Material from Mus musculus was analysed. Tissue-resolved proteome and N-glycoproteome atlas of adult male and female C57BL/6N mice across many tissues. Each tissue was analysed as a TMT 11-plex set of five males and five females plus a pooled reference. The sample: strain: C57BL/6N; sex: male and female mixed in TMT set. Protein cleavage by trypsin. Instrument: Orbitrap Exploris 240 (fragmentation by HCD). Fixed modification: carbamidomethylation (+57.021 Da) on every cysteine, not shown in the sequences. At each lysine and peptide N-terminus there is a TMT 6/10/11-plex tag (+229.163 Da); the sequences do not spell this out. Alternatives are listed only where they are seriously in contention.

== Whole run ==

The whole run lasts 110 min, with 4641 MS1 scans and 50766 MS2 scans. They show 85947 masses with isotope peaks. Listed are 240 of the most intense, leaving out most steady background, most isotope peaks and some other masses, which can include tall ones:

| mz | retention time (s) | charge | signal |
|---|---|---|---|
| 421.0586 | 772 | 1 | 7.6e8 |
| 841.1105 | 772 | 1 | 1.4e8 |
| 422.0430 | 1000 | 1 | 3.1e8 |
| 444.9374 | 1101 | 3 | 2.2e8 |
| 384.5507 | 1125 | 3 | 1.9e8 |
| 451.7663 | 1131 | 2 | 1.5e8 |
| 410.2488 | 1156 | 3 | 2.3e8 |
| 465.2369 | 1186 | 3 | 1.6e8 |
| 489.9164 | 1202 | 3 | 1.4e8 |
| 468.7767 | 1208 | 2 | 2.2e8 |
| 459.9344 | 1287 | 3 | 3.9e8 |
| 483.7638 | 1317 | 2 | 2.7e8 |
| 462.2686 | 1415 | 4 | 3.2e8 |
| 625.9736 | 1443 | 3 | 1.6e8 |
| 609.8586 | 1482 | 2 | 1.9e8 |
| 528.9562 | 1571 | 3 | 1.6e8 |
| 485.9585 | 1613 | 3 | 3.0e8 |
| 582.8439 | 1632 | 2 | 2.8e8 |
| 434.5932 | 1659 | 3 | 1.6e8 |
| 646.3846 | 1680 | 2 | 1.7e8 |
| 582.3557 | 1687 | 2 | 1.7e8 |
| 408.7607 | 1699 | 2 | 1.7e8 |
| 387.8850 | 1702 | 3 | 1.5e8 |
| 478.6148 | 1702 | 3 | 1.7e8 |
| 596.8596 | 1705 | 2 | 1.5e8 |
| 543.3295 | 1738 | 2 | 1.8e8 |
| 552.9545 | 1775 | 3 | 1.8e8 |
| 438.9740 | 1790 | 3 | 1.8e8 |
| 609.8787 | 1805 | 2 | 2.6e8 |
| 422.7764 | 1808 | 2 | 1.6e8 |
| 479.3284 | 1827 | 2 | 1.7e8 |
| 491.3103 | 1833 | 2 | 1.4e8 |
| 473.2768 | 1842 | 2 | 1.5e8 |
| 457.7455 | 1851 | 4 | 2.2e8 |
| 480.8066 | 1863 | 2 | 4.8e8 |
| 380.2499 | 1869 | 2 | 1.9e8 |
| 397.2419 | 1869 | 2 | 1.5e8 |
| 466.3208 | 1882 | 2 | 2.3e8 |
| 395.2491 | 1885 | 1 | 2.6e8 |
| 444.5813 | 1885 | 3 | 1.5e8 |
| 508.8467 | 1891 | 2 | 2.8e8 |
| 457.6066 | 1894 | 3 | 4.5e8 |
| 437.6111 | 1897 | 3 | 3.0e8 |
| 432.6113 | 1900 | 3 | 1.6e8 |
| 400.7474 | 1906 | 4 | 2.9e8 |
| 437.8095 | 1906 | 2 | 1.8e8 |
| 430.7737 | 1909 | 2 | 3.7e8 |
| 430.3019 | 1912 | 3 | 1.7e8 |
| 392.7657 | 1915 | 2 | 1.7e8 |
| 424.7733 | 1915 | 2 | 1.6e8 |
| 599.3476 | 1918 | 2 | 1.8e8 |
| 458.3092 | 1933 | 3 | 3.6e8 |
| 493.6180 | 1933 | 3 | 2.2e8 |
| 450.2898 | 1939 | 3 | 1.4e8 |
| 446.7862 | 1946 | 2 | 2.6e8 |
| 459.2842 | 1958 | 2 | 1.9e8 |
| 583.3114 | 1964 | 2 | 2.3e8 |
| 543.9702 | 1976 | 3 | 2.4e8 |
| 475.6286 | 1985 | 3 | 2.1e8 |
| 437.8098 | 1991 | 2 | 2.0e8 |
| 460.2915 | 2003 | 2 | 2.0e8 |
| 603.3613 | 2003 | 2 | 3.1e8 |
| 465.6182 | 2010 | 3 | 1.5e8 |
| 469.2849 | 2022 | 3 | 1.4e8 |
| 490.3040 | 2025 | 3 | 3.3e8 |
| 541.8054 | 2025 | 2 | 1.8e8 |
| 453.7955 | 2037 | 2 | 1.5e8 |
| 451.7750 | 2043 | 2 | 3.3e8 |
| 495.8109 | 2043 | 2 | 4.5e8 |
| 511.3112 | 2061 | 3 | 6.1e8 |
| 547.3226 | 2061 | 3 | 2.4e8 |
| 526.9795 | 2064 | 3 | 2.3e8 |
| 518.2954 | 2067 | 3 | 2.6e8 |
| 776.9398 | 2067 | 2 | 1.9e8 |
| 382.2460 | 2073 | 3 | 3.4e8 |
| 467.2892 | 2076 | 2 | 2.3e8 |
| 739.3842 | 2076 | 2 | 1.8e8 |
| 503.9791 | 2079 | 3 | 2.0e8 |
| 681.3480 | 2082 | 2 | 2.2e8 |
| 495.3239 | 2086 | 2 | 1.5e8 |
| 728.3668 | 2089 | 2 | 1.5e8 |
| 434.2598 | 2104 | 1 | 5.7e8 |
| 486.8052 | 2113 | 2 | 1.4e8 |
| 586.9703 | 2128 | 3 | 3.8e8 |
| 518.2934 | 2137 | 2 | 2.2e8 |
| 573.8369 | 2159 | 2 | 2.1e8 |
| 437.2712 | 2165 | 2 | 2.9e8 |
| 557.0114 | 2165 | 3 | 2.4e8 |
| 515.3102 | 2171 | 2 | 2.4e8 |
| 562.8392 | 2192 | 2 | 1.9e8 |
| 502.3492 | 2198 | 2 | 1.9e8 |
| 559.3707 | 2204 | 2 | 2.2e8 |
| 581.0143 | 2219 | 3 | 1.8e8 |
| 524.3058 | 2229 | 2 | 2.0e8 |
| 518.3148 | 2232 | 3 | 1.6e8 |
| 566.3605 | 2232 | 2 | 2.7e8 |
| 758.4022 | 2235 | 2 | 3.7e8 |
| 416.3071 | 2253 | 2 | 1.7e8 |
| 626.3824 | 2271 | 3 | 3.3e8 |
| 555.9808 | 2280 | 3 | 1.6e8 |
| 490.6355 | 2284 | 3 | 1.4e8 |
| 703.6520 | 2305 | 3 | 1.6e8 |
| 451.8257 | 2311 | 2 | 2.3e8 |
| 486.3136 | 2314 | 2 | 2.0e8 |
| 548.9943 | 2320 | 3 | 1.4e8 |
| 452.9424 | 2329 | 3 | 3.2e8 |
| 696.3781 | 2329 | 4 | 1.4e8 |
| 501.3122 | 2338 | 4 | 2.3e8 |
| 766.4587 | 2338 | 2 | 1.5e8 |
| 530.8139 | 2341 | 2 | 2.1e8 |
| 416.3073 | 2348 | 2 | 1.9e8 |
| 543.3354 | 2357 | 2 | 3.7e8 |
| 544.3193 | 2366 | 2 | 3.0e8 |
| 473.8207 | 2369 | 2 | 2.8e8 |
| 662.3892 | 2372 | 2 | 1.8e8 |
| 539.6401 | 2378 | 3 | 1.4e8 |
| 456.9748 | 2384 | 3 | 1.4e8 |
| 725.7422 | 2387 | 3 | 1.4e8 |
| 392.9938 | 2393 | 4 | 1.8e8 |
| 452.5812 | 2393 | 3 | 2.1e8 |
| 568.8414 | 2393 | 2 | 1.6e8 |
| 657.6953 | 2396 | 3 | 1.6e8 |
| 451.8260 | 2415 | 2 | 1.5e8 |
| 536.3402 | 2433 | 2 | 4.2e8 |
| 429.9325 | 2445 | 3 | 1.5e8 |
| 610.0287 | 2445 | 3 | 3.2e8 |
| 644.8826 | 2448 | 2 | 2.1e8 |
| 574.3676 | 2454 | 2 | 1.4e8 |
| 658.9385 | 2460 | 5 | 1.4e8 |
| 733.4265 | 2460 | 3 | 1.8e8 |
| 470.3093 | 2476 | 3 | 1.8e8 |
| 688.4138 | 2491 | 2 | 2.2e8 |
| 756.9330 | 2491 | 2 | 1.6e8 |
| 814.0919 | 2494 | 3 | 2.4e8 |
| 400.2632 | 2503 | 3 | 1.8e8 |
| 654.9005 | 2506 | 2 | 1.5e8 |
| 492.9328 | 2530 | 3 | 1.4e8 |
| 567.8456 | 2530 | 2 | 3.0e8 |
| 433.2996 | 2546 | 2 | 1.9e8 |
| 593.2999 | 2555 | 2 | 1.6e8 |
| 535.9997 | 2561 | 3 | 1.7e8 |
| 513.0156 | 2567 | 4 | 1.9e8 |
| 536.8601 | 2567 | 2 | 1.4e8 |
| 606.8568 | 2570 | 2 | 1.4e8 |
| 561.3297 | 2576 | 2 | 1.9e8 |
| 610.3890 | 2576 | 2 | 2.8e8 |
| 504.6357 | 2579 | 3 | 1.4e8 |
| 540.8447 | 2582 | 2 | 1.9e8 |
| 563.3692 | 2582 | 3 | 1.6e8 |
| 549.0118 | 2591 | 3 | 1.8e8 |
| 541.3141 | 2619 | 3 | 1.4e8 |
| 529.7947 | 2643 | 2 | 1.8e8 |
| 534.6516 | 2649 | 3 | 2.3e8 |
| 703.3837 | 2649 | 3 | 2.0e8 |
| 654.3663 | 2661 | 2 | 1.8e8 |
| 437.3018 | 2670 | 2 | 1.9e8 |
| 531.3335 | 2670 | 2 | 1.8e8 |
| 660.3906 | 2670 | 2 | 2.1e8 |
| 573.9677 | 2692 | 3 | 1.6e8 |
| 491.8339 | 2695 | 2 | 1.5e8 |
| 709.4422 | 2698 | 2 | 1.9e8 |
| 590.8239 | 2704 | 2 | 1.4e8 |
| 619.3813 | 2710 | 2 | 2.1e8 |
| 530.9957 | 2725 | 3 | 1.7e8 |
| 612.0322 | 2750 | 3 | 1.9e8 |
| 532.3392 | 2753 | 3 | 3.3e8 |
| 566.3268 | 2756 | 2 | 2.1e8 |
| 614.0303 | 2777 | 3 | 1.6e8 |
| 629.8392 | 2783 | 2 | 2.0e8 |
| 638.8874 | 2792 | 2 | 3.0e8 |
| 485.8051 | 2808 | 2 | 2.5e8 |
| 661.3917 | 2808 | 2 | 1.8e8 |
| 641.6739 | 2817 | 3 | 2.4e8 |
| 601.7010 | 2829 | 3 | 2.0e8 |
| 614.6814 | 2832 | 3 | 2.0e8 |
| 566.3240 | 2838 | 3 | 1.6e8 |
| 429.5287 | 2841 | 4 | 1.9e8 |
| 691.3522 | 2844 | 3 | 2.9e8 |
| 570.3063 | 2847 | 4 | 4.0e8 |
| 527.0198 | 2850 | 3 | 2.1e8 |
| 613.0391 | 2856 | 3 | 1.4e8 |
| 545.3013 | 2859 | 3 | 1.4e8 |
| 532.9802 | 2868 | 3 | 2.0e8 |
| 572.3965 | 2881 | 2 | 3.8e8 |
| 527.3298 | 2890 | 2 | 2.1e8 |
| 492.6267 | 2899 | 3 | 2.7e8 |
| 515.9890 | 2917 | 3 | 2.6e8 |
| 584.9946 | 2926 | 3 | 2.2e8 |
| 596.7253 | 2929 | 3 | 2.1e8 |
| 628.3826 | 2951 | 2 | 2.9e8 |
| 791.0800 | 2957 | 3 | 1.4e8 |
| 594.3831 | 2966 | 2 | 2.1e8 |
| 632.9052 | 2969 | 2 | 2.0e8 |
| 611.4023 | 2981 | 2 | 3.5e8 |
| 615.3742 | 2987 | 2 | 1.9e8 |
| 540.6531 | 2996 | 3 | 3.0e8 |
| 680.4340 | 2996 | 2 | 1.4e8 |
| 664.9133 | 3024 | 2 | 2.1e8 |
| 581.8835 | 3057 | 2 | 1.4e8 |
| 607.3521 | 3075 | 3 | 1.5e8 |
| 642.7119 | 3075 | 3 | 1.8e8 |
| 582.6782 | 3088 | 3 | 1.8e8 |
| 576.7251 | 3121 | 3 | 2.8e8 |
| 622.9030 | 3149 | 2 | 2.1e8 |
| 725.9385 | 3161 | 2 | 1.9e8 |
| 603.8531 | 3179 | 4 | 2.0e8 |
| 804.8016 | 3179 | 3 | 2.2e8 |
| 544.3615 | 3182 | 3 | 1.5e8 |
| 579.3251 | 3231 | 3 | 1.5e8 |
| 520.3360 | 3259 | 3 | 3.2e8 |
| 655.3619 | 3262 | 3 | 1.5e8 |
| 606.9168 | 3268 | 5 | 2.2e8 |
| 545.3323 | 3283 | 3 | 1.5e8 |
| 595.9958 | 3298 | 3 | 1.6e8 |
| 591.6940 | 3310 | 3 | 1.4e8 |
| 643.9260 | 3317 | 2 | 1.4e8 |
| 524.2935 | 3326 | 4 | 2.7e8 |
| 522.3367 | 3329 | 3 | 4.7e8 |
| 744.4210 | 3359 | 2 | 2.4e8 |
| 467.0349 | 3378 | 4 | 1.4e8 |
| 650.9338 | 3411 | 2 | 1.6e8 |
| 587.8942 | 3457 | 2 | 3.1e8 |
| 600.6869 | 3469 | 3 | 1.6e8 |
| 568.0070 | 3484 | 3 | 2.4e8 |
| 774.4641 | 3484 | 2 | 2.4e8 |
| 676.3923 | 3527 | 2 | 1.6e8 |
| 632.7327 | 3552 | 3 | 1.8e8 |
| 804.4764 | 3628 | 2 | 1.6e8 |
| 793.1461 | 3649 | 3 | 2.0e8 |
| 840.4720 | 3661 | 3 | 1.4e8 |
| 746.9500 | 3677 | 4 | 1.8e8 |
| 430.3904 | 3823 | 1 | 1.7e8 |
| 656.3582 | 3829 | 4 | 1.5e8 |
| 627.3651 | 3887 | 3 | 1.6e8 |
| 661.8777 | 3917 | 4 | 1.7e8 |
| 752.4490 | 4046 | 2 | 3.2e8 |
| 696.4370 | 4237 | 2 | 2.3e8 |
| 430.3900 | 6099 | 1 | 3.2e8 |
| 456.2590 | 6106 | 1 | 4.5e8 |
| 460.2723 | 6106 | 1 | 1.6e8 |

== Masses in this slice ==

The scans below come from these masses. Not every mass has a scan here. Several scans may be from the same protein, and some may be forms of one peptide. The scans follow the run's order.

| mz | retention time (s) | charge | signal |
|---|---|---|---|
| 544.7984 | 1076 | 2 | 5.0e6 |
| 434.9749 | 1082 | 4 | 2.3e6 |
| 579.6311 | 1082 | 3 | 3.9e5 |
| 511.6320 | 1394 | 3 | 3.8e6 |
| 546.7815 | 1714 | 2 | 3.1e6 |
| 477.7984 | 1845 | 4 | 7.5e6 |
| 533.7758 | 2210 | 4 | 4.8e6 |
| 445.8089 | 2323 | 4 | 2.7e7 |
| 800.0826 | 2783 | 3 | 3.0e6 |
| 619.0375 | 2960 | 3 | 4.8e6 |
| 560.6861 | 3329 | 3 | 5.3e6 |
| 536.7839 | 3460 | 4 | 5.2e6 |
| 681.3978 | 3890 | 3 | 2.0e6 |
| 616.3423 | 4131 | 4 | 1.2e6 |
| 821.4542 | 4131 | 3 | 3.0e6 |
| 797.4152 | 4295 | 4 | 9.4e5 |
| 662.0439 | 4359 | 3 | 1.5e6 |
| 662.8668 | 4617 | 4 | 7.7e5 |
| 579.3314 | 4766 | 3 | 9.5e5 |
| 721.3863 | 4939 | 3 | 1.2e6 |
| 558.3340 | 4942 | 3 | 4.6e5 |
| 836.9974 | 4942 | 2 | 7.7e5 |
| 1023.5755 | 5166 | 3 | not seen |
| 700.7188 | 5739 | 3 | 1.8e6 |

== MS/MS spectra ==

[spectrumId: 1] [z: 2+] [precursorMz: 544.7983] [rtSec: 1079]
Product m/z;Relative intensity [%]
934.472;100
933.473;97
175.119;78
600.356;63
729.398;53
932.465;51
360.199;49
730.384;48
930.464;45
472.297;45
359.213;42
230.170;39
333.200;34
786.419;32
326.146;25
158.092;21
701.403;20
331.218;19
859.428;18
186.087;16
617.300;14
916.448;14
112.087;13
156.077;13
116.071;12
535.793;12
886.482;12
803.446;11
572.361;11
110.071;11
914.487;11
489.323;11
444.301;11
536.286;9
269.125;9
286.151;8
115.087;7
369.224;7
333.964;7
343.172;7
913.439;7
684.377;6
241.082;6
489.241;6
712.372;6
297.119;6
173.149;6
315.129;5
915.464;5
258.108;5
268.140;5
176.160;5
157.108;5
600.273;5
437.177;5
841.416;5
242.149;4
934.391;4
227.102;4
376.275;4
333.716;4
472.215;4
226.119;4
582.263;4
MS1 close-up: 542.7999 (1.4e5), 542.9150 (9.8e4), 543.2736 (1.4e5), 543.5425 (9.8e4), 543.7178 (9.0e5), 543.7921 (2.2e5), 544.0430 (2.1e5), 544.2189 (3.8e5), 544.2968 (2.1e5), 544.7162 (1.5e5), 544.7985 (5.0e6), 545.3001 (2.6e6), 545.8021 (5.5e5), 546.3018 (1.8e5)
Marked peaks:
175.119: y1 +R
360.199: y3 +GQ
489.241: y4 +E
617.300: y5 +Q
730.384: y6 +L
359.213: b1 +E
472.297: b2 +L
600.356: b3 +Q
729.398: b4 +E
786.419: b5 +G
157.108: y1-H2O
158.092: y1-NH3
286.151: y2-NH3
343.172: y3-NH3
472.215: y4-NH3
600.273: y5-NH3
712.372: b4-NH3
331.218: a1
444.301: a2
572.361: a3
701.403: a4
535.793: prec-H2O++
536.286: prec-NH3++
186.087: int GQ
242.149: int LQ
258.108: int QE
297.119: int QEG-H2O
315.129: int QEG
112.087: immonium R-NH3
230.170: tag ion
Ranking:
1. ELQEGQR (0.99)

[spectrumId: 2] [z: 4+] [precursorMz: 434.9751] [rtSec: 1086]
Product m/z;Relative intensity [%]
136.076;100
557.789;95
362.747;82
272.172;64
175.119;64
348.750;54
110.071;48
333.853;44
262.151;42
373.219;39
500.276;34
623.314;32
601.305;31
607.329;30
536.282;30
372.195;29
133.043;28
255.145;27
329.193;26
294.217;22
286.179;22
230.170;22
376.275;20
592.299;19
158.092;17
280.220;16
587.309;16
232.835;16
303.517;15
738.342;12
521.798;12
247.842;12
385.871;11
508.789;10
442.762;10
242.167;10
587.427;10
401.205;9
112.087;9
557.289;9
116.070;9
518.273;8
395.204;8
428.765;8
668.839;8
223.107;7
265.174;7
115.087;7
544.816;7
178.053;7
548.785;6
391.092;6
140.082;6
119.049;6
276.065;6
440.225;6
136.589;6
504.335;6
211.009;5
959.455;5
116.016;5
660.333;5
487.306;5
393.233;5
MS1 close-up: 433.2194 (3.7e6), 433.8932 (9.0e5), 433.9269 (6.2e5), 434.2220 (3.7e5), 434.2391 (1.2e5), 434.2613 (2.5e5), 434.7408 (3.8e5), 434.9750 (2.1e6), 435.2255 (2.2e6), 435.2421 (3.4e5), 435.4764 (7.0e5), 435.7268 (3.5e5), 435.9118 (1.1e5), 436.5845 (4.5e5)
Marked peaks:
175.119: y1 +R
272.172: y2 +P
136.589: y2++
373.219: y3 +T
536.282: y4 +Y
623.314: y5 +S
738.342: y6 +D
587.427: b1 +K
294.217: b1++
362.747: b2++ +H
242.167: b2+++
442.762: b3++ +C
500.276: b4++ +D
333.853: b4+++
557.789: b5++ +D
372.195: b5+++
601.305: b6++ +S
401.205: b6+++
158.092: y1-NH3
255.145: y2-NH3
518.273: y4-H2O
548.785: b5-H2O++
592.299: b6-H2O++
276.065: int CD
391.092: int CDD
110.071: immonium H
112.087: immonium R-NH3
133.043: immonium C(cam)
136.076: immonium Y
230.170: tag ion
Ranking:
1. KHCDDSYTPR (0.99)

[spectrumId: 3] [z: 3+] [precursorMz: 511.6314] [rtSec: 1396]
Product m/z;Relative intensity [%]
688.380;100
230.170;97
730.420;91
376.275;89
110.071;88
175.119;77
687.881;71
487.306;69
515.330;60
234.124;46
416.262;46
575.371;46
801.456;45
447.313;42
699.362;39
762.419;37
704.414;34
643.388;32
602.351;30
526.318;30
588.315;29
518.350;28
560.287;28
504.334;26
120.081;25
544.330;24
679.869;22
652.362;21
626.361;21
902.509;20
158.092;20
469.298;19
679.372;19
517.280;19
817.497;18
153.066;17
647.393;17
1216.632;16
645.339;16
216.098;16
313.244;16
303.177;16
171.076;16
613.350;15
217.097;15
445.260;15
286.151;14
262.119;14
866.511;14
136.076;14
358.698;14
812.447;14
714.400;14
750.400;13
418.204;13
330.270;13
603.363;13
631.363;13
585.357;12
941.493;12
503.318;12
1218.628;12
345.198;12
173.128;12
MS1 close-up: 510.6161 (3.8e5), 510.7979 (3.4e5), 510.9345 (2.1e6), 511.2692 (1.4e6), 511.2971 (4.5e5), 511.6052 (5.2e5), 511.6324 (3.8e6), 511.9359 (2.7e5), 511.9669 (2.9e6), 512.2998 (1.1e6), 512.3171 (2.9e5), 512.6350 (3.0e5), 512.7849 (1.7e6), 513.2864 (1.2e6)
Marked peaks:
376.275: y1 +K
504.334: y2 +Q
575.371: y3 +A
704.414: y4 +E
817.497: y5 +L
487.306: y6++ +R
445.260: b2 +SQ
560.287: b3 +D
358.698: b4++ +R
699.362: b4-NH3
812.447: b5-NH3
941.493: b6-NH3
230.170: tag ion
Ranking:
1. SQDRLEAQK (0.99)

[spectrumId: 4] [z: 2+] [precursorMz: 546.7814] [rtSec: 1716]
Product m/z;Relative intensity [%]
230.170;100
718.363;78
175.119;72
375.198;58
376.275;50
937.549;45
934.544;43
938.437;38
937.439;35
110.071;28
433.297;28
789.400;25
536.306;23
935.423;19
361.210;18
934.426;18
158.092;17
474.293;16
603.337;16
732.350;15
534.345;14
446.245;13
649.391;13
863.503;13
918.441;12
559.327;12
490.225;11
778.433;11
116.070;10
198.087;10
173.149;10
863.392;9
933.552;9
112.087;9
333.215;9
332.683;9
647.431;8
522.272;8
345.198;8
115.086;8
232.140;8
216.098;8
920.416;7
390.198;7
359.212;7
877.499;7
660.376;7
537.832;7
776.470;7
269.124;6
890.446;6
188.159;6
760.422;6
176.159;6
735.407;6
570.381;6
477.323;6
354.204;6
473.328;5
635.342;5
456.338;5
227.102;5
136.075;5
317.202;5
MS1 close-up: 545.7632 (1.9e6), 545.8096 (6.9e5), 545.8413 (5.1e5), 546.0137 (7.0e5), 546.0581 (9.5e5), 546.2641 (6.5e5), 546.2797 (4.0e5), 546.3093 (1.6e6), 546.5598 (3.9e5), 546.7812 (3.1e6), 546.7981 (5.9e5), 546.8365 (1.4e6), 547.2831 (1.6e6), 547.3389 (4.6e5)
Marked peaks:
175.119: y1 +R
375.198: y3 +AE
490.225: y4 +D
732.350: y6 +IE
361.210: b1 +M
474.293: b2 +I
603.337: b3 +E
718.363: b4 +D
789.400: b5 +A
918.441: b6 +E
158.092: y1-NH3
333.215: a1
890.446: a6
112.087: immonium R-NH3
230.170: tag ion
Ranking:
1. MIEDAER (0.99)

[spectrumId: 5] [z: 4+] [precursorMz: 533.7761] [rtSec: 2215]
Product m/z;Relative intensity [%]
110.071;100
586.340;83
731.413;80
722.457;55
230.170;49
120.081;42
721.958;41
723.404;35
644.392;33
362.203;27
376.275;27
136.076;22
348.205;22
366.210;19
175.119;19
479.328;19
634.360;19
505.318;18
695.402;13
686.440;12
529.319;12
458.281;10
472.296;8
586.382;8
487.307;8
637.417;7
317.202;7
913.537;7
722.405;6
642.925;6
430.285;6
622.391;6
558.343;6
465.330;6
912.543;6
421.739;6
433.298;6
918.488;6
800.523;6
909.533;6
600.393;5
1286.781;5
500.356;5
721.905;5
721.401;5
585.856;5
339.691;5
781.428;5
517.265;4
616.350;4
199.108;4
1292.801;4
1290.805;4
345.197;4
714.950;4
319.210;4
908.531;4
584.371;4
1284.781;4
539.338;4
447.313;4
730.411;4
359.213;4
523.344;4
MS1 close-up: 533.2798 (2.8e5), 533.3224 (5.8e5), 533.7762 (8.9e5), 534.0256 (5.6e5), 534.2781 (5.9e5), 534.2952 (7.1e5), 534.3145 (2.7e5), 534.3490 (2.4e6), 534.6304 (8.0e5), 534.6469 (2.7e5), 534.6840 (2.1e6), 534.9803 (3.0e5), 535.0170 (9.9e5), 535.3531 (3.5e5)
Marked peaks:
376.275: y1 +K
523.344: y2 +F
781.428: y4 +EE
918.488: y5 +H
345.197: b1 +D
458.281: b2 +L
529.319: b3 +A
317.202: a1
430.285: a2
110.071: immonium H
120.081: immonium F
136.076: immonium Y
230.170: tag ion
Ranking:
1. DLAQYDAAHHEEFK (0.99)

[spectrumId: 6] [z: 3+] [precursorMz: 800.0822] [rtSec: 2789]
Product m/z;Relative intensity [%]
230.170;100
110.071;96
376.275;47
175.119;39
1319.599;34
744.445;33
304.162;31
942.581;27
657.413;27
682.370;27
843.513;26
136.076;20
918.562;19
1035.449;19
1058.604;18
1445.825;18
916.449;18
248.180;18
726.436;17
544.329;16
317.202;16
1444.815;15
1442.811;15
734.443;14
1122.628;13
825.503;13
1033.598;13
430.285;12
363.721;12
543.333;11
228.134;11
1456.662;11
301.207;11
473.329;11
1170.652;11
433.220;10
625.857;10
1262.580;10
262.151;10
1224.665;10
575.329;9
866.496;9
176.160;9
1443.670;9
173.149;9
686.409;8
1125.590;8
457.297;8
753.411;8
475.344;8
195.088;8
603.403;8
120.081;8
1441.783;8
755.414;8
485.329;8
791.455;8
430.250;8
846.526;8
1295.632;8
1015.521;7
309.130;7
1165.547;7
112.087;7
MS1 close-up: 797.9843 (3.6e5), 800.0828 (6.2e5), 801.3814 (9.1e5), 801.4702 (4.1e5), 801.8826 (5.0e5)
Marked peaks:
175.119: y1 +R
1035.449: y9
1262.580: y11 +NL
1319.599: y12 +G
1456.662: y13 +H
301.207: b1 +A
457.297: b3 +GV
544.329: b4 +S
657.413: b5 +I
744.445: b6 +S
843.513: b7 +V
942.581: b8 +V
625.857: b11++ +HGN
726.436: b6-H2O
825.503: b7-H2O
309.130: int HGN
110.071: immonium H
112.087: immonium R-NH3
230.170: tag ion
Ranking:
1. AGVSISVVHGNLSEEAANQMR (0.99)

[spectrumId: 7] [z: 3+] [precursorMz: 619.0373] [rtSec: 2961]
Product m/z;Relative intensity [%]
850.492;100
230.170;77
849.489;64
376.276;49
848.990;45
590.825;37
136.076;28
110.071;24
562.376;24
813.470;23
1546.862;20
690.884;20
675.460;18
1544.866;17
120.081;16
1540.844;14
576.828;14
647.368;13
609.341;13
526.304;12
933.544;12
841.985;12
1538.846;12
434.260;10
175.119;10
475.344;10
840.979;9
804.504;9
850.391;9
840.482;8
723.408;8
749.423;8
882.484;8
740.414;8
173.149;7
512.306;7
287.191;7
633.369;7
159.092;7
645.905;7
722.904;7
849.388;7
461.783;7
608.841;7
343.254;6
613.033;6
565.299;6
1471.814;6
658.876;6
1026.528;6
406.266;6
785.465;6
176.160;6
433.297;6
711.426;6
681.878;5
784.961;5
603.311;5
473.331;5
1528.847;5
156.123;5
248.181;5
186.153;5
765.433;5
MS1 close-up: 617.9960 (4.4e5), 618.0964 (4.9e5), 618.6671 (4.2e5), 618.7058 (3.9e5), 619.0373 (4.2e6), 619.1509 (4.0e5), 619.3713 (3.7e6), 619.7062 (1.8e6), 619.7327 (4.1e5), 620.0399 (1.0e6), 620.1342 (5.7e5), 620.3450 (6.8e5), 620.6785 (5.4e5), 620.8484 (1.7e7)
Marked peaks:
376.276: y1 +K
475.344: y2 +V
562.376: y3 +S
675.460: y4 +L
804.504: y5 +E
933.544: y6 +E
645.905: y7++ +K
711.426: y8++ +M
784.961: y9++ +F
287.191: b1 +G
434.260: b2 +F
565.299: b3 +M
461.783: b4++ +K
526.304: b5++ +E
590.825: b6++ +E
647.368: b7++ +L
690.884: b8++ +S
740.414: b9++ +V
681.878: b8-H2O++
406.266: a2
613.033: prec-H2O+++
120.081: immonium F
230.170: tag ion
785.465: y9++ isotope
Ranking:
1. GFMKEELSVK (0.99)

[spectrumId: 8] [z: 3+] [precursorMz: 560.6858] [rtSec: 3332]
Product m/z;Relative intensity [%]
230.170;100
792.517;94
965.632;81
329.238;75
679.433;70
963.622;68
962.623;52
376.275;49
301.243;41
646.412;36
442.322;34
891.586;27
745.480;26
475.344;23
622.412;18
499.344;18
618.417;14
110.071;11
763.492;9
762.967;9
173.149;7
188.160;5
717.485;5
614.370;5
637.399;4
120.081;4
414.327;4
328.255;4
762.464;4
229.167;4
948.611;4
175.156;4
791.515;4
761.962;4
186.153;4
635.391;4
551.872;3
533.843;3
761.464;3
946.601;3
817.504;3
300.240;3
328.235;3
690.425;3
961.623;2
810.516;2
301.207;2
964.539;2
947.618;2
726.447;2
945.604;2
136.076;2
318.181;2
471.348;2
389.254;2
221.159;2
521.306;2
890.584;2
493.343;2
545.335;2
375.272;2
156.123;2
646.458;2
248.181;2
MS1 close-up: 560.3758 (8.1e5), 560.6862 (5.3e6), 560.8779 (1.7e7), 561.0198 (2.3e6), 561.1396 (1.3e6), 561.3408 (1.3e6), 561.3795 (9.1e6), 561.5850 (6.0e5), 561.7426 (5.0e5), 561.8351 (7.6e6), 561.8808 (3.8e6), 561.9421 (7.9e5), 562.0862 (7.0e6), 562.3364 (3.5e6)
Marked peaks:
376.275: y1 +K
533.843: y4++ +KWF
690.425: y7++ +VVD
301.207: b1 +A
499.344: b3 +VV
614.370: b4 +D
471.348: a3
120.081: immonium F
230.170: tag ion
Ranking:
1. AVVDKWFK (0.90)

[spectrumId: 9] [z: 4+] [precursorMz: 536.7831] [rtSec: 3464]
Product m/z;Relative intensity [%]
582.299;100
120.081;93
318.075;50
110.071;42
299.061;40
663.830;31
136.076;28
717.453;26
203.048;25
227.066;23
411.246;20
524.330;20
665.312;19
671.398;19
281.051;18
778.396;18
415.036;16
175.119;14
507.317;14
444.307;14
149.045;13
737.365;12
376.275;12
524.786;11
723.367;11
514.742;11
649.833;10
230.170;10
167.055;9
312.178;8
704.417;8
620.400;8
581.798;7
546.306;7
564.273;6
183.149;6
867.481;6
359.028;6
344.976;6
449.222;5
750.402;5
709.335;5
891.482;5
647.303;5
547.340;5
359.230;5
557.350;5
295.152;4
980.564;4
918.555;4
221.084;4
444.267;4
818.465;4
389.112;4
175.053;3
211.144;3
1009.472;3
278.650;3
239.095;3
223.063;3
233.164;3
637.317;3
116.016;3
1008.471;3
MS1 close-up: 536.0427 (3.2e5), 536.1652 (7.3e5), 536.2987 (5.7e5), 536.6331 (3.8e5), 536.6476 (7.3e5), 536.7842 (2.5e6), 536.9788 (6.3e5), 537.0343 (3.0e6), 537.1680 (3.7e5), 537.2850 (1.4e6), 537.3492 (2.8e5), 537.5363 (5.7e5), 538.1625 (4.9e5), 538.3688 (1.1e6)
Marked peaks:
175.119: y1 +R
312.178: y2 +H
411.246: y3 +V
524.330: y4 +I
671.398: y5 +F
818.465: y6 +F
524.786: b4++
582.299: b5++ +D
663.830: b6++ +Y
737.365: b7++ +F
295.152: y2-NH3
110.071: immonium H
120.081: immonium F
136.076: immonium Y
230.170: tag ion
Ranking:
1. KWCDDYFFIVHR (0.99)

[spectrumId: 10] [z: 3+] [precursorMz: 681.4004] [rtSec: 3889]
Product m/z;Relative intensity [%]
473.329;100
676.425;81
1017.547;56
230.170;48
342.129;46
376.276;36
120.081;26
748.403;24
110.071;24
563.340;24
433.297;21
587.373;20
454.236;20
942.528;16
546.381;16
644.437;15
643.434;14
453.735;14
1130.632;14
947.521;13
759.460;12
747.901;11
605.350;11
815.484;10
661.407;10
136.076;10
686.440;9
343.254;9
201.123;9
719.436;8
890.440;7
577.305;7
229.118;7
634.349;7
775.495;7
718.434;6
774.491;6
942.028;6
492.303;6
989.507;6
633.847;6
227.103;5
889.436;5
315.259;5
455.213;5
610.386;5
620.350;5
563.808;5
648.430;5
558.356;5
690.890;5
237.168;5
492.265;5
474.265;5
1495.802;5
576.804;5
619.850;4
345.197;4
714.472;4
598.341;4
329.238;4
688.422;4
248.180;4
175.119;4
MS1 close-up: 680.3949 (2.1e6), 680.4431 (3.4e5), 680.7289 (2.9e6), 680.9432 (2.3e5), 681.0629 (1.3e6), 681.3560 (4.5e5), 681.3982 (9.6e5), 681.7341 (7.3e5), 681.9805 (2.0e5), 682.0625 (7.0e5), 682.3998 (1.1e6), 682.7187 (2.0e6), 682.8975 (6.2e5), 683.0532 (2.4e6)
Marked peaks:
376.276: y1 +K
473.329: y2 +P
237.168: y2++
610.386: y3 +H
343.254: b1 +L
587.373: b3 +PF
688.422: b4 +T
759.460: b5 +A
947.521: b7 +MG
315.259: a1
110.071: immonium H
120.081: immonium F
230.170: tag ion
Ranking:
1. LPFTAMGVSSVIHPK (0.99)
Likely co-fragmented peptide: DFLIPIGK [z=2] - y2 433.297, b2 492.265, y3 546.381, b3 605.350, y4 643.434, b4 718.434, b5 815.484

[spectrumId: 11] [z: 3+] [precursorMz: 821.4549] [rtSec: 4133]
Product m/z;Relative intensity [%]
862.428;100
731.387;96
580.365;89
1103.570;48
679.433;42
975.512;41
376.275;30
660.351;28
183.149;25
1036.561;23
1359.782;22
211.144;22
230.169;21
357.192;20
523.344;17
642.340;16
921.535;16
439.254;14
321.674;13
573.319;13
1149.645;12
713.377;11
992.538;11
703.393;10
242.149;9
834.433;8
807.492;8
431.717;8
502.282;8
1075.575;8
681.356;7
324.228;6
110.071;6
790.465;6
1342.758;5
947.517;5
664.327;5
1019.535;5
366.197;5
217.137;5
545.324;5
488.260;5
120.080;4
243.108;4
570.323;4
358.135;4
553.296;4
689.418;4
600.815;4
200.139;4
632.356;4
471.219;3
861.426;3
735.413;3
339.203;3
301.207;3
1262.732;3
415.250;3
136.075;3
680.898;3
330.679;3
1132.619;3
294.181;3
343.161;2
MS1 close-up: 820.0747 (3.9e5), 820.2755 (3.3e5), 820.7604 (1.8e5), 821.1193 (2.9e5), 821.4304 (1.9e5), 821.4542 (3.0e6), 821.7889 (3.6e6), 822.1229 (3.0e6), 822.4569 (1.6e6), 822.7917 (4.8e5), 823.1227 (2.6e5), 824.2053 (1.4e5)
Marked peaks:
376.275: y1 +K
523.344: y2 +F
580.365: y3 +G
679.433: y4 +V
807.492: y5 +Q
921.535: y6 +N
1036.561: y7 +D
1149.645: y8 +L
1262.732: y9 +L
1359.782: y10 +P
301.207: b1 +A
415.250: b3 +GG
502.282: b4 +S
573.319: b5 +A
660.351: b6 +S
731.387: b7 +A
862.428: b8 +M
975.512: b9 +L
1103.570: b10 +Q
790.465: y5-NH3
1019.535: y7-NH3
1132.619: y8-NH3
1342.758: y10-NH3
735.413: y11-H2O++
642.340: b6-H2O
713.377: b7-H2O
545.324: a5
632.356: a6
703.393: a7
834.433: a8
947.517: a9
1075.575: a10
183.149: int PL-CO
211.144: int PL
242.149: int LQ
243.108: int NQ
324.228: int PLL
339.203: int LQP
343.161: int LDN
358.135: int DNQ
439.254: int PLLD
471.219: int LDNQ
553.296: int PLLDN
681.356: int PLLDNQ
120.080: immonium F
230.169: tag ion
Ranking:
1. AGGSASAMLQPLLDNQVGFK (0.99)

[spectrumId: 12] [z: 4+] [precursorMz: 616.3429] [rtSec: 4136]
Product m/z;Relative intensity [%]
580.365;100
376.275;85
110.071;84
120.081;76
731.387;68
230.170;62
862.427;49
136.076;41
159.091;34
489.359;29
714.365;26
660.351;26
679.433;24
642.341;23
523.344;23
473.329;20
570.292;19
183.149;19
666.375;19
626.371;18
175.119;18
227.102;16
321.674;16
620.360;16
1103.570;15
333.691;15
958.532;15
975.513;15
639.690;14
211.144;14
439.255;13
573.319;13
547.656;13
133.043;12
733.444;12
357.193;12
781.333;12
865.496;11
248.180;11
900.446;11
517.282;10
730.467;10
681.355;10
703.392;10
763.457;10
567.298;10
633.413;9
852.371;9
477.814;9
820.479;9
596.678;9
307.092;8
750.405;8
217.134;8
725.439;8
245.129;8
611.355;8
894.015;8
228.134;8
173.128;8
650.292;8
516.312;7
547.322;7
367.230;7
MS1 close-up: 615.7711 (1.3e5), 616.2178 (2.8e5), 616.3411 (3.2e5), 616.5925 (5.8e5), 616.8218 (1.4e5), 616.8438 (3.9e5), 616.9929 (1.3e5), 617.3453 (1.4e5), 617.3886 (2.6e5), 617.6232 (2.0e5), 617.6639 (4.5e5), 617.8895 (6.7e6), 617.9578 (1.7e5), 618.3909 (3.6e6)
Same neutral mass as scan 11, at another charge and at about the same time. Recurring here: that scan's b7, b8, b9, b10, y1, y2, y3 and y4.
Marked peaks:
376.275: y1 +K
523.344: y2 +F
580.365: y3 +G
679.433: y4 +V
573.319: b5
660.351: b6 +S
731.387: b7 +A
862.427: b8 +M
975.513: b9 +L
1103.570: b10 +Q
642.341: b6-H2O
703.392: a7
439.255: int PLLD
681.355: int PLLDNQ
120.081: immonium F
230.170: tag ion
Ranking:
1. AGGSASAMLQPLLDNQVGFK (0.99)

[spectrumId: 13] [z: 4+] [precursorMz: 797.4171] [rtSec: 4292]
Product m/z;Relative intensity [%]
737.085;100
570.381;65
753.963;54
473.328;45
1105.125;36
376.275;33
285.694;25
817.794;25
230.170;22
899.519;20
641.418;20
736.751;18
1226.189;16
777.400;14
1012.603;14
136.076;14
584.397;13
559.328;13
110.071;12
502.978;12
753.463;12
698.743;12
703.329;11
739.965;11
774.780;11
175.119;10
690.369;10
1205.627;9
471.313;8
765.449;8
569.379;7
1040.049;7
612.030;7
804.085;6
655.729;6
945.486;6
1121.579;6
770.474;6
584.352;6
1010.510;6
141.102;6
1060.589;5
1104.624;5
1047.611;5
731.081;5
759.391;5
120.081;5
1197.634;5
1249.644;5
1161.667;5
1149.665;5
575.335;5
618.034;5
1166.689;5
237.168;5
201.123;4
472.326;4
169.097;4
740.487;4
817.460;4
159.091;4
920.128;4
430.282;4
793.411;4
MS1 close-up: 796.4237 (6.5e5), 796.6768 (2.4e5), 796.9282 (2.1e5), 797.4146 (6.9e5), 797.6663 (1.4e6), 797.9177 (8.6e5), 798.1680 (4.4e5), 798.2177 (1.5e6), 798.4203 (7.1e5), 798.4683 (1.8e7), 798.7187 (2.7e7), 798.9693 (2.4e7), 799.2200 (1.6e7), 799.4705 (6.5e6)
Marked peaks:
175.119: y1 +R
1040.049: y15++
1121.579: y16++ +Y
1205.627: y18++ +PA
804.085: y18+++
430.282: b2 +TV
559.328: b3 +E
690.369: b4 +M
777.400: b5 +S
945.486: b7 +PA
759.391: b5-H2O
120.081: immonium F
136.076: immonium Y
230.170: tag ion
Ranking:
1. TVEMSPAYTEEELKRFEEELAAR (0.90)

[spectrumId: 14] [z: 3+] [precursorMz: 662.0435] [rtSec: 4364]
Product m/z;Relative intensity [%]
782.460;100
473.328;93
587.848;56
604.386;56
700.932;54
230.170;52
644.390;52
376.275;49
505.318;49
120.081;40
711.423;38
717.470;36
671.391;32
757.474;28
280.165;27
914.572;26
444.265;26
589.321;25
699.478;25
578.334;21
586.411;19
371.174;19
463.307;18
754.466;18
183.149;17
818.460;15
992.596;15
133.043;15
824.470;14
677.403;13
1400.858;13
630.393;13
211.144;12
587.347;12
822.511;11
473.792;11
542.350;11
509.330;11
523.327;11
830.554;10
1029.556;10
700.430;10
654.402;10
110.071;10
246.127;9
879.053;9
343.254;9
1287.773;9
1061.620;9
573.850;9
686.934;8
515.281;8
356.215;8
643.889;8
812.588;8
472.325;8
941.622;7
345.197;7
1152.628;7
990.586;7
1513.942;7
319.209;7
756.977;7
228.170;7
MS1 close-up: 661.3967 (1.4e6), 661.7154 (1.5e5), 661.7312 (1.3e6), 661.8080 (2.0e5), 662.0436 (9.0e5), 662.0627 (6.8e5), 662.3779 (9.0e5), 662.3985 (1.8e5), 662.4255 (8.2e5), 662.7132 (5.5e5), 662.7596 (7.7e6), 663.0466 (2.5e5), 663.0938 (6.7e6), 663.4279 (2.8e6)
Marked peaks:
376.275: y1 +K
463.307: y2 +S
578.334: y3 +D
677.403: y4 +V
824.470: y5 +F
542.350: b3 +AIQ
671.391: b4 +E
818.460: b5 +F
1029.556: b7-H2O
120.081: immonium F
230.170: tag ion
Ranking:
1. AIQEFQTLFVDSK (0.98)
Likely co-fragmented peptide: DVPLGAPLCIIVEK [z=3] - b2 444.265, y2 505.318, y3 604.386, b4 654.402, b5 711.423, y4 717.470, b6 782.460, y5 830.554, y6 990.586, b8 992.596, b9 1152.628

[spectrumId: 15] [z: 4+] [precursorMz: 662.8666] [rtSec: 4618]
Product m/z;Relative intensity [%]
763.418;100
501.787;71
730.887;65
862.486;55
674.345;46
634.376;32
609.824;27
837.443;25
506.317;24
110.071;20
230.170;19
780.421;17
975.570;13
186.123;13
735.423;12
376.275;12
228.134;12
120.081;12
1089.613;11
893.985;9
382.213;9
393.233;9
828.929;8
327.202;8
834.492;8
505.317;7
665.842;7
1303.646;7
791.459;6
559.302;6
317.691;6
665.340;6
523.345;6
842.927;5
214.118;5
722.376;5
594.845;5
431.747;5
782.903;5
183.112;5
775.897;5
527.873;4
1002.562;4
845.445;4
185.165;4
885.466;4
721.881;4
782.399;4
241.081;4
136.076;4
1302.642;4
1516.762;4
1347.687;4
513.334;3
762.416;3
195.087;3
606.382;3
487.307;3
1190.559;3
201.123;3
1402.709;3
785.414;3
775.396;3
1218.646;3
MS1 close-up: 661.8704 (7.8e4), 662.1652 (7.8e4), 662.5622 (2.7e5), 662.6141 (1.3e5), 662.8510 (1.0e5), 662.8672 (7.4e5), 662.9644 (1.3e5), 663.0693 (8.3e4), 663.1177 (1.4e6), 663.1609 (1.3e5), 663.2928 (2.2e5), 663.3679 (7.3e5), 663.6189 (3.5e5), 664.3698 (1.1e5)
Marked peaks:
376.275: y1 +K
505.317: y2 +E
1002.562: y6
501.787: y6++
559.302: y7++ +D
1218.646: y8 +T
609.824: y8++
1347.687: y9 +E
674.345: y9++
730.887: y10++ +L
780.421: y11++ +V
837.443: y12++ +N
893.985: y13++ +I
393.233: b1 +Y
506.317: b2 +L
634.376: b3 +Q
763.418: b4 +E
862.486: b5 +V
975.570: b6 +I
1089.613: b7 +N
487.307: y2-H2O
791.459: y4-NH3
665.340: y9-H2O++
721.881: y10-H2O++
722.376: y10-NH3++
828.929: y12-NH3++
885.466: y13-NH3++
606.382: a3
735.423: a4
834.492: a5
186.123: int NV-CO
195.087: int GH
214.118: int NV
228.134: int IN
327.202: int VIN
110.071: immonium H
120.081: immonium F
136.076: immonium Y
230.170: tag ion
665.842: y9-H2O++ isotope
Ranking:
1. YLQEVINVLETDGHFREK (0.99)

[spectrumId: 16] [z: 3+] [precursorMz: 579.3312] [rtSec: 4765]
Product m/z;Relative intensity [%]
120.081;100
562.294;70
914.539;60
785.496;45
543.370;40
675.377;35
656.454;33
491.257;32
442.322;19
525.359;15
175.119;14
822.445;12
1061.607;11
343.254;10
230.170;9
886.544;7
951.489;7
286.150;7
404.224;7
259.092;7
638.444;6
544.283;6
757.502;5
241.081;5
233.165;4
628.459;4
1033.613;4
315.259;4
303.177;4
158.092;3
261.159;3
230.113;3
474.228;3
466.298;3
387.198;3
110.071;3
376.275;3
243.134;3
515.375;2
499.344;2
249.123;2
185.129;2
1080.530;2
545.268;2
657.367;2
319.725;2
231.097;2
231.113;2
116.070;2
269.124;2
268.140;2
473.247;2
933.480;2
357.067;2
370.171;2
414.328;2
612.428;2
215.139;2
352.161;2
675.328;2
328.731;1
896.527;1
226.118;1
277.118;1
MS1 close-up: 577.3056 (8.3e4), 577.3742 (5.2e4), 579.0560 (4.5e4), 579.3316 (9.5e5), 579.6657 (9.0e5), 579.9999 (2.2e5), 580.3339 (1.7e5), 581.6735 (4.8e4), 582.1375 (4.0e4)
Marked peaks:
175.119: y1 +R
303.177: y2 +Q
404.224: y3 +T
491.257: y4 +S
562.294: y5 +A
675.377: y6 +L
822.445: y7 +F
951.489: y8 +E
1080.530: y9 +E
343.254: b1 +L
442.322: b2 +V
543.370: b3 +T
656.454: b4 +L
785.496: b5 +E
914.539: b6 +E
1061.607: b7 +F
158.092: y1-NH3
286.150: y2-NH3
387.198: y3-NH3
473.247: y4-H2O
474.228: y4-NH3
544.283: y5-H2O
545.268: y5-NH3
657.367: y6-H2O
933.480: y8-H2O
525.359: b3-H2O
638.444: b4-H2O
896.527: b6-H2O
315.259: a1
414.328: a2
515.375: a3
628.459: a4
757.502: a5
886.544: a6
1033.613: a7
185.129: int LA
215.139: int TL
230.113: int TQ
231.097: int EE-CO
233.165: int FL-CO
241.081: int EE-H2O
243.134: int LE
249.123: int EF-CO
259.092: int EE
261.159: int FL
277.118: int EF
120.081: immonium F
230.170: tag ion
Ranking:
1. LVTLEEFLASTQR (0.99)

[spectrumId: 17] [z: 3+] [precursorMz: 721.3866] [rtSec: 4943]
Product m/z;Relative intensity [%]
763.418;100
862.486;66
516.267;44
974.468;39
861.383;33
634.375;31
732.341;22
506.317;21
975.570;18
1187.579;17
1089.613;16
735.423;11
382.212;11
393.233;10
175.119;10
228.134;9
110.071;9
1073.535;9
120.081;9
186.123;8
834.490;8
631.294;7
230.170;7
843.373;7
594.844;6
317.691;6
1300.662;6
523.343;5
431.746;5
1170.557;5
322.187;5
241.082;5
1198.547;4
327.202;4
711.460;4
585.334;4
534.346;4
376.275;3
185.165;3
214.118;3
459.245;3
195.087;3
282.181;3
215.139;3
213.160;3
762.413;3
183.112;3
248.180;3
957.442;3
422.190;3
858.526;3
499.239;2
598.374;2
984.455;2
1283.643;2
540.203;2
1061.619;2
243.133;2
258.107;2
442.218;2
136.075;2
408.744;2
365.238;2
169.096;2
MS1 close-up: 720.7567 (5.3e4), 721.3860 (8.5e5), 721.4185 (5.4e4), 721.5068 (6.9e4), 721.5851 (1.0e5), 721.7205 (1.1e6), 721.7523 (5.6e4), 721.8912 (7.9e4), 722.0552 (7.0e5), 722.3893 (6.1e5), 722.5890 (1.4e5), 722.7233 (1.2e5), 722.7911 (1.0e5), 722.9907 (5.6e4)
Compared with scan 15, this peptide measures about 486.30 Da lighter. The peaks in common include that scan's b1, b2, b3, b4, b5, b6 and b7. Shifted by that mass: that scan's y6 to 516.267 (y4 here), y8 to 732.341 (y6 here), y9 to 861.383 (y7 here).
Marked peaks:
175.119: y1 +R
322.187: y2 +F
459.245: y3 +H
516.267: y4 +G
631.294: y5 +D
732.341: y6 +T
861.383: y7 +E
974.468: y8 +L
1073.535: y9 +V
1187.579: y10 +N
1300.662: y11 +I
393.233: b1 +Y
506.317: b2 +L
634.375: b3 +Q
763.418: b4 +E
862.486: b5 +V
975.570: b6 +I
1089.613: b7 +N
442.218: y3-NH3
499.239: y4-NH3
843.373: y7-H2O
422.190: y7-H2O++
957.442: y8-NH3
1170.557: y10-NH3
1283.643: y11-NH3
365.238: a1
735.423: a4
834.490: a5
1061.619: a7
185.165: int VI-CO
186.123: int NV-CO
195.087: int GH
213.160: int VI
214.118: int NV
215.139: int LE-CO
228.134: int IN
243.133: int LE
258.107: int QE
327.202: int VIN
110.071: immonium H
120.081: immonium F
136.075: immonium Y
230.170: tag ion
Ranking:
1. YLQEVINVLETDGHFR (0.99)

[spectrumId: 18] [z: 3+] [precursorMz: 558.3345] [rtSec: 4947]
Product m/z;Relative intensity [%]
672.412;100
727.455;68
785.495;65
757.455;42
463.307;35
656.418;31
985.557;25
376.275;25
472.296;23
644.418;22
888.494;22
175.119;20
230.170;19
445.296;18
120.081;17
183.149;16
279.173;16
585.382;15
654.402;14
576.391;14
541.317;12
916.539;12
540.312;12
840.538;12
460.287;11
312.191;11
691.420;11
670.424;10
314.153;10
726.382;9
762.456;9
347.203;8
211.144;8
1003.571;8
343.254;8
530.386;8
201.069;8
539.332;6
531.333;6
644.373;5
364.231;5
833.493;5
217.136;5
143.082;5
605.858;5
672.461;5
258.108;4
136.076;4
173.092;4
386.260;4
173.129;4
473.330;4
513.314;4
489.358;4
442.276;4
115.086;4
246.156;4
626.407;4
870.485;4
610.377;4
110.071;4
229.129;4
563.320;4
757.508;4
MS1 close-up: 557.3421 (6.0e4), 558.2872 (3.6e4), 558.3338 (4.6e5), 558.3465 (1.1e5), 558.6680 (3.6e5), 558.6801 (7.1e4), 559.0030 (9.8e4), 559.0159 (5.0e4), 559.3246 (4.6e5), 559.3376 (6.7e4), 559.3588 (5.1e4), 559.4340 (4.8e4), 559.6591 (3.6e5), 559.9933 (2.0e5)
Marked peaks:
175.119: y1 +R
246.156: y2 +A
347.203: y3 +T
460.287: y4 +L
279.173: y5++ +P
670.424: y6 +L
757.455: y7 +S
888.494: y8 +M
343.254: b1 +I
472.296: b2 +E
672.412: b4 +SI
785.495: b5 +L
916.539: b6 +M
1003.571: b7 +S
229.129: y2-NH3
442.276: y4-H2O
539.332: y5-H2O
540.312: y5-NH3
870.485: y8-H2O
541.317: b3-H2O
654.402: b4-H2O
985.557: b7-H2O
531.333: a3
644.418: a4
173.092: int TA
183.149: int LP-CO
211.144: int LP
312.191: int PLT
230.170: tag ion
Ranking:
1. IESILMSLPLTAR (0.99)

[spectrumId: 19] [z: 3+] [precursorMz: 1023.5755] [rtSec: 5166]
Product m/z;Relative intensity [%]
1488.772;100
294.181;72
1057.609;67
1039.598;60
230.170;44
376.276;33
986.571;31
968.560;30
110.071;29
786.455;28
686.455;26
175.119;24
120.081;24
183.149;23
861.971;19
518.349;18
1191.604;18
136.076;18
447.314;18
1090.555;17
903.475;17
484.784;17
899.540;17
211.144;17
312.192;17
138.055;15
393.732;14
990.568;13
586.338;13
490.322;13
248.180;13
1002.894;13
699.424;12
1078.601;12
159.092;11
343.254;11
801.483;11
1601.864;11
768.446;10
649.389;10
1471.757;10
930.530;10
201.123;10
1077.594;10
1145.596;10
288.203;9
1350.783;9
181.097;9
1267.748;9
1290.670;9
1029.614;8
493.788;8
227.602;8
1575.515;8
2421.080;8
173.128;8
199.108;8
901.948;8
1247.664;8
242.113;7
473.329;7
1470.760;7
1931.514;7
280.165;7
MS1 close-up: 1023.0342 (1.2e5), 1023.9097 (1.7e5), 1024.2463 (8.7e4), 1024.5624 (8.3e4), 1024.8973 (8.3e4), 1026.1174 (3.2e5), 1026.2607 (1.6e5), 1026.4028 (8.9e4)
Marked peaks:
175.119: y1 +R
288.203: y2 +L
686.455: y6
801.483: y7 +D
930.530: y8 +E
1090.555: y9 +C
1191.604: y10 +T
1290.670: y11 +V
1488.772: y13 +PT
1601.864: y14 +L
586.338: b3 +VQE
699.424: b4 +L
786.455: b5 +S
899.540: b6 +L
986.571: b7 +S
1057.609: b8 +A
1267.748: b10 +PL
1470.760: y13-H2O
1471.757: y13-NH3
768.446: b5-H2O
968.560: b7-H2O
1039.598: b8-H2O
1350.783: b11-H2O
1029.614: a8
173.128: int LS-CO
181.097: int PT-H2O
183.149: int PL-CO
199.108: int PT
201.123: int LS
211.144: int PL
294.181: int PLT-H2O
312.192: int PLT
230.170: tag ion
Ranking:
1. VQELSLSAPLTVLPTVTCEDTIAILR (0.99)

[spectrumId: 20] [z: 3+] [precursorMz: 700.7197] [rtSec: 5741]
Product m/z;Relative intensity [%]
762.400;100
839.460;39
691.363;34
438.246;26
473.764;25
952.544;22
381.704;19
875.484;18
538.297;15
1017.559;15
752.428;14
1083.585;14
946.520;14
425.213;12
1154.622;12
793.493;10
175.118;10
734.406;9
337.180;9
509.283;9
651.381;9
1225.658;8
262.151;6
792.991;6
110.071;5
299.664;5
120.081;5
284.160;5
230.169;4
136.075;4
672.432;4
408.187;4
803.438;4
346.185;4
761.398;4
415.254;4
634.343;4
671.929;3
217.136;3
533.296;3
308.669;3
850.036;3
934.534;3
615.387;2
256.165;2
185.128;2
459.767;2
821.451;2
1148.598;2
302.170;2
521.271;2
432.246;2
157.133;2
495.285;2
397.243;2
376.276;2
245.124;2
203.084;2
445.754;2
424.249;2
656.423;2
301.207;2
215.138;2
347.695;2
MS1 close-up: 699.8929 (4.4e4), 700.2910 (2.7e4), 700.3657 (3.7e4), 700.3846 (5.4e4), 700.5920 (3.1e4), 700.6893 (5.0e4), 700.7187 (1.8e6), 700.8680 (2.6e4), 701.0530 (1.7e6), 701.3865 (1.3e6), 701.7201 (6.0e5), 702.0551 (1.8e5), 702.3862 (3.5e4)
Marked peaks:
175.118: y1 +R
262.151: y2 +S
425.213: y3 +Y
538.297: y4 +L
651.381: y5 +I
752.428: y6 +T
839.460: y7 +S
952.544: y8 +L
1083.585: y9 +M
1154.622: y10 +A
1225.658: y11 +A
301.207: b1 +A
432.246: b2 +M
533.296: b3 +T
634.343: b4 +T
691.363: b5 +G
762.400: b6 +A
875.484: b7 +I
946.520: b8 +A
1017.559: b9 +A
1148.598: b10 +M
245.124: y2-NH3
408.187: y3-NH3
521.271: y4-NH3
821.451: y7-H2O
934.534: y8-H2O
734.406: a6
157.133: int AI-CO
185.128: int AI
203.084: int AM
215.138: int TI
256.165: int AIA
284.160: int LST-H2O
302.170: int LST
415.254: int LSTI
136.075: immonium Y
230.169: tag ion
Ranking:
1. AMTTGAIAAMLSTILYSR (0.99)

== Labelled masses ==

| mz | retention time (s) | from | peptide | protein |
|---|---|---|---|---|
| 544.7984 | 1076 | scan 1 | ELQEGQR | Cbs |
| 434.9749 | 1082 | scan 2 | KHCDDSYTPR | Cpox |
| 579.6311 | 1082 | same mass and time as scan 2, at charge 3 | KHCDDSYTPR | Cpox |
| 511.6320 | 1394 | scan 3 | SQDRLEAQK | Nucb1 |
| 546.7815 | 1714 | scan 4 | MIEDAER | Cbs |
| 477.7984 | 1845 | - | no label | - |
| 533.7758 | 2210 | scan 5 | DLAQYDAAHHEEFK | Nucb1 |
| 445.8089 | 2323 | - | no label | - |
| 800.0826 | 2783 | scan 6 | AGVSISVVHGNLSEEAANQMR | Cpox |
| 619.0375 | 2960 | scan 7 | GFMKEELSVK | Cbs |
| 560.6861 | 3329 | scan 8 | AVVDKWFK | Cbs |
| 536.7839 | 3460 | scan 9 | KWCDDYFFIVHR | Cpox |
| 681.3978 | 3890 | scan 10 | LPFTAMGVSSVIHPK | Cpox |
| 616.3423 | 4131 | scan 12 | AGGSASAMLQPLLDNQVGFK | Psmb1 |
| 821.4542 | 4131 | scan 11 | AGGSASAMLQPLLDNQVGFK | Psmb1 |
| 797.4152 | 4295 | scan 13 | TVEMSPAYTEEELKRFEEELAAR | Nucb1 |
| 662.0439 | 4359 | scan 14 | AIQEFQTLFVDSK | Them4 |
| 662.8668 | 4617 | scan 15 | YLQEVINVLETDGHFREK | Nucb1 |
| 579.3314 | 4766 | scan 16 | LVTLEEFLASTQR | Nucb1 |
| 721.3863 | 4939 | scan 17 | YLQEVINVLETDGHFR | Nucb1 |
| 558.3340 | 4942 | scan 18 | IESILMSLPLTAR | Cpox |
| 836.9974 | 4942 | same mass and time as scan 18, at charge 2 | IESILMSLPLTAR | Cpox |
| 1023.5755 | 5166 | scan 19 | VQELSLSAPLTVLPTVTCEDTIAILR | Cbs |
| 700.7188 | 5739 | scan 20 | AMTTGAIAAMLSTILYSR | Psmb1 |

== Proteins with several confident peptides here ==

- Scans 1, 4, 7, 8 and 19: 5 peptides of Cystathionine beta-synthase (Cbs, Q91WT9). These scans cover residues 123-129, 315-322, 360-366, 392-401 and 410-435 of its 561 residues.
- Scans 2, 6, 9, 10 and 18: 5 peptides of Oxygen-dependent coproporphyrinogen-III oxidase, mitochondrial (Cpox, P36552). These scans cover residues 192-212, 225-239, 306-317, 360-369 and 403-415 of its 443 residues.
- Scans 3, 5, 13, 15, 16 and 17: 6 peptides of Nucleobindin-1 (Nucb1, Q02819). These scans cover residues 53-70, 163-176, 310-322, 334-356 and 377-385 of its 459 residues.
- Scans 11, 12 and 20: 2 peptides of Proteasome subunit beta type-1 (Psmb1, O09061). These scans cover residues 109-126 and 164-183 of its 240 residues.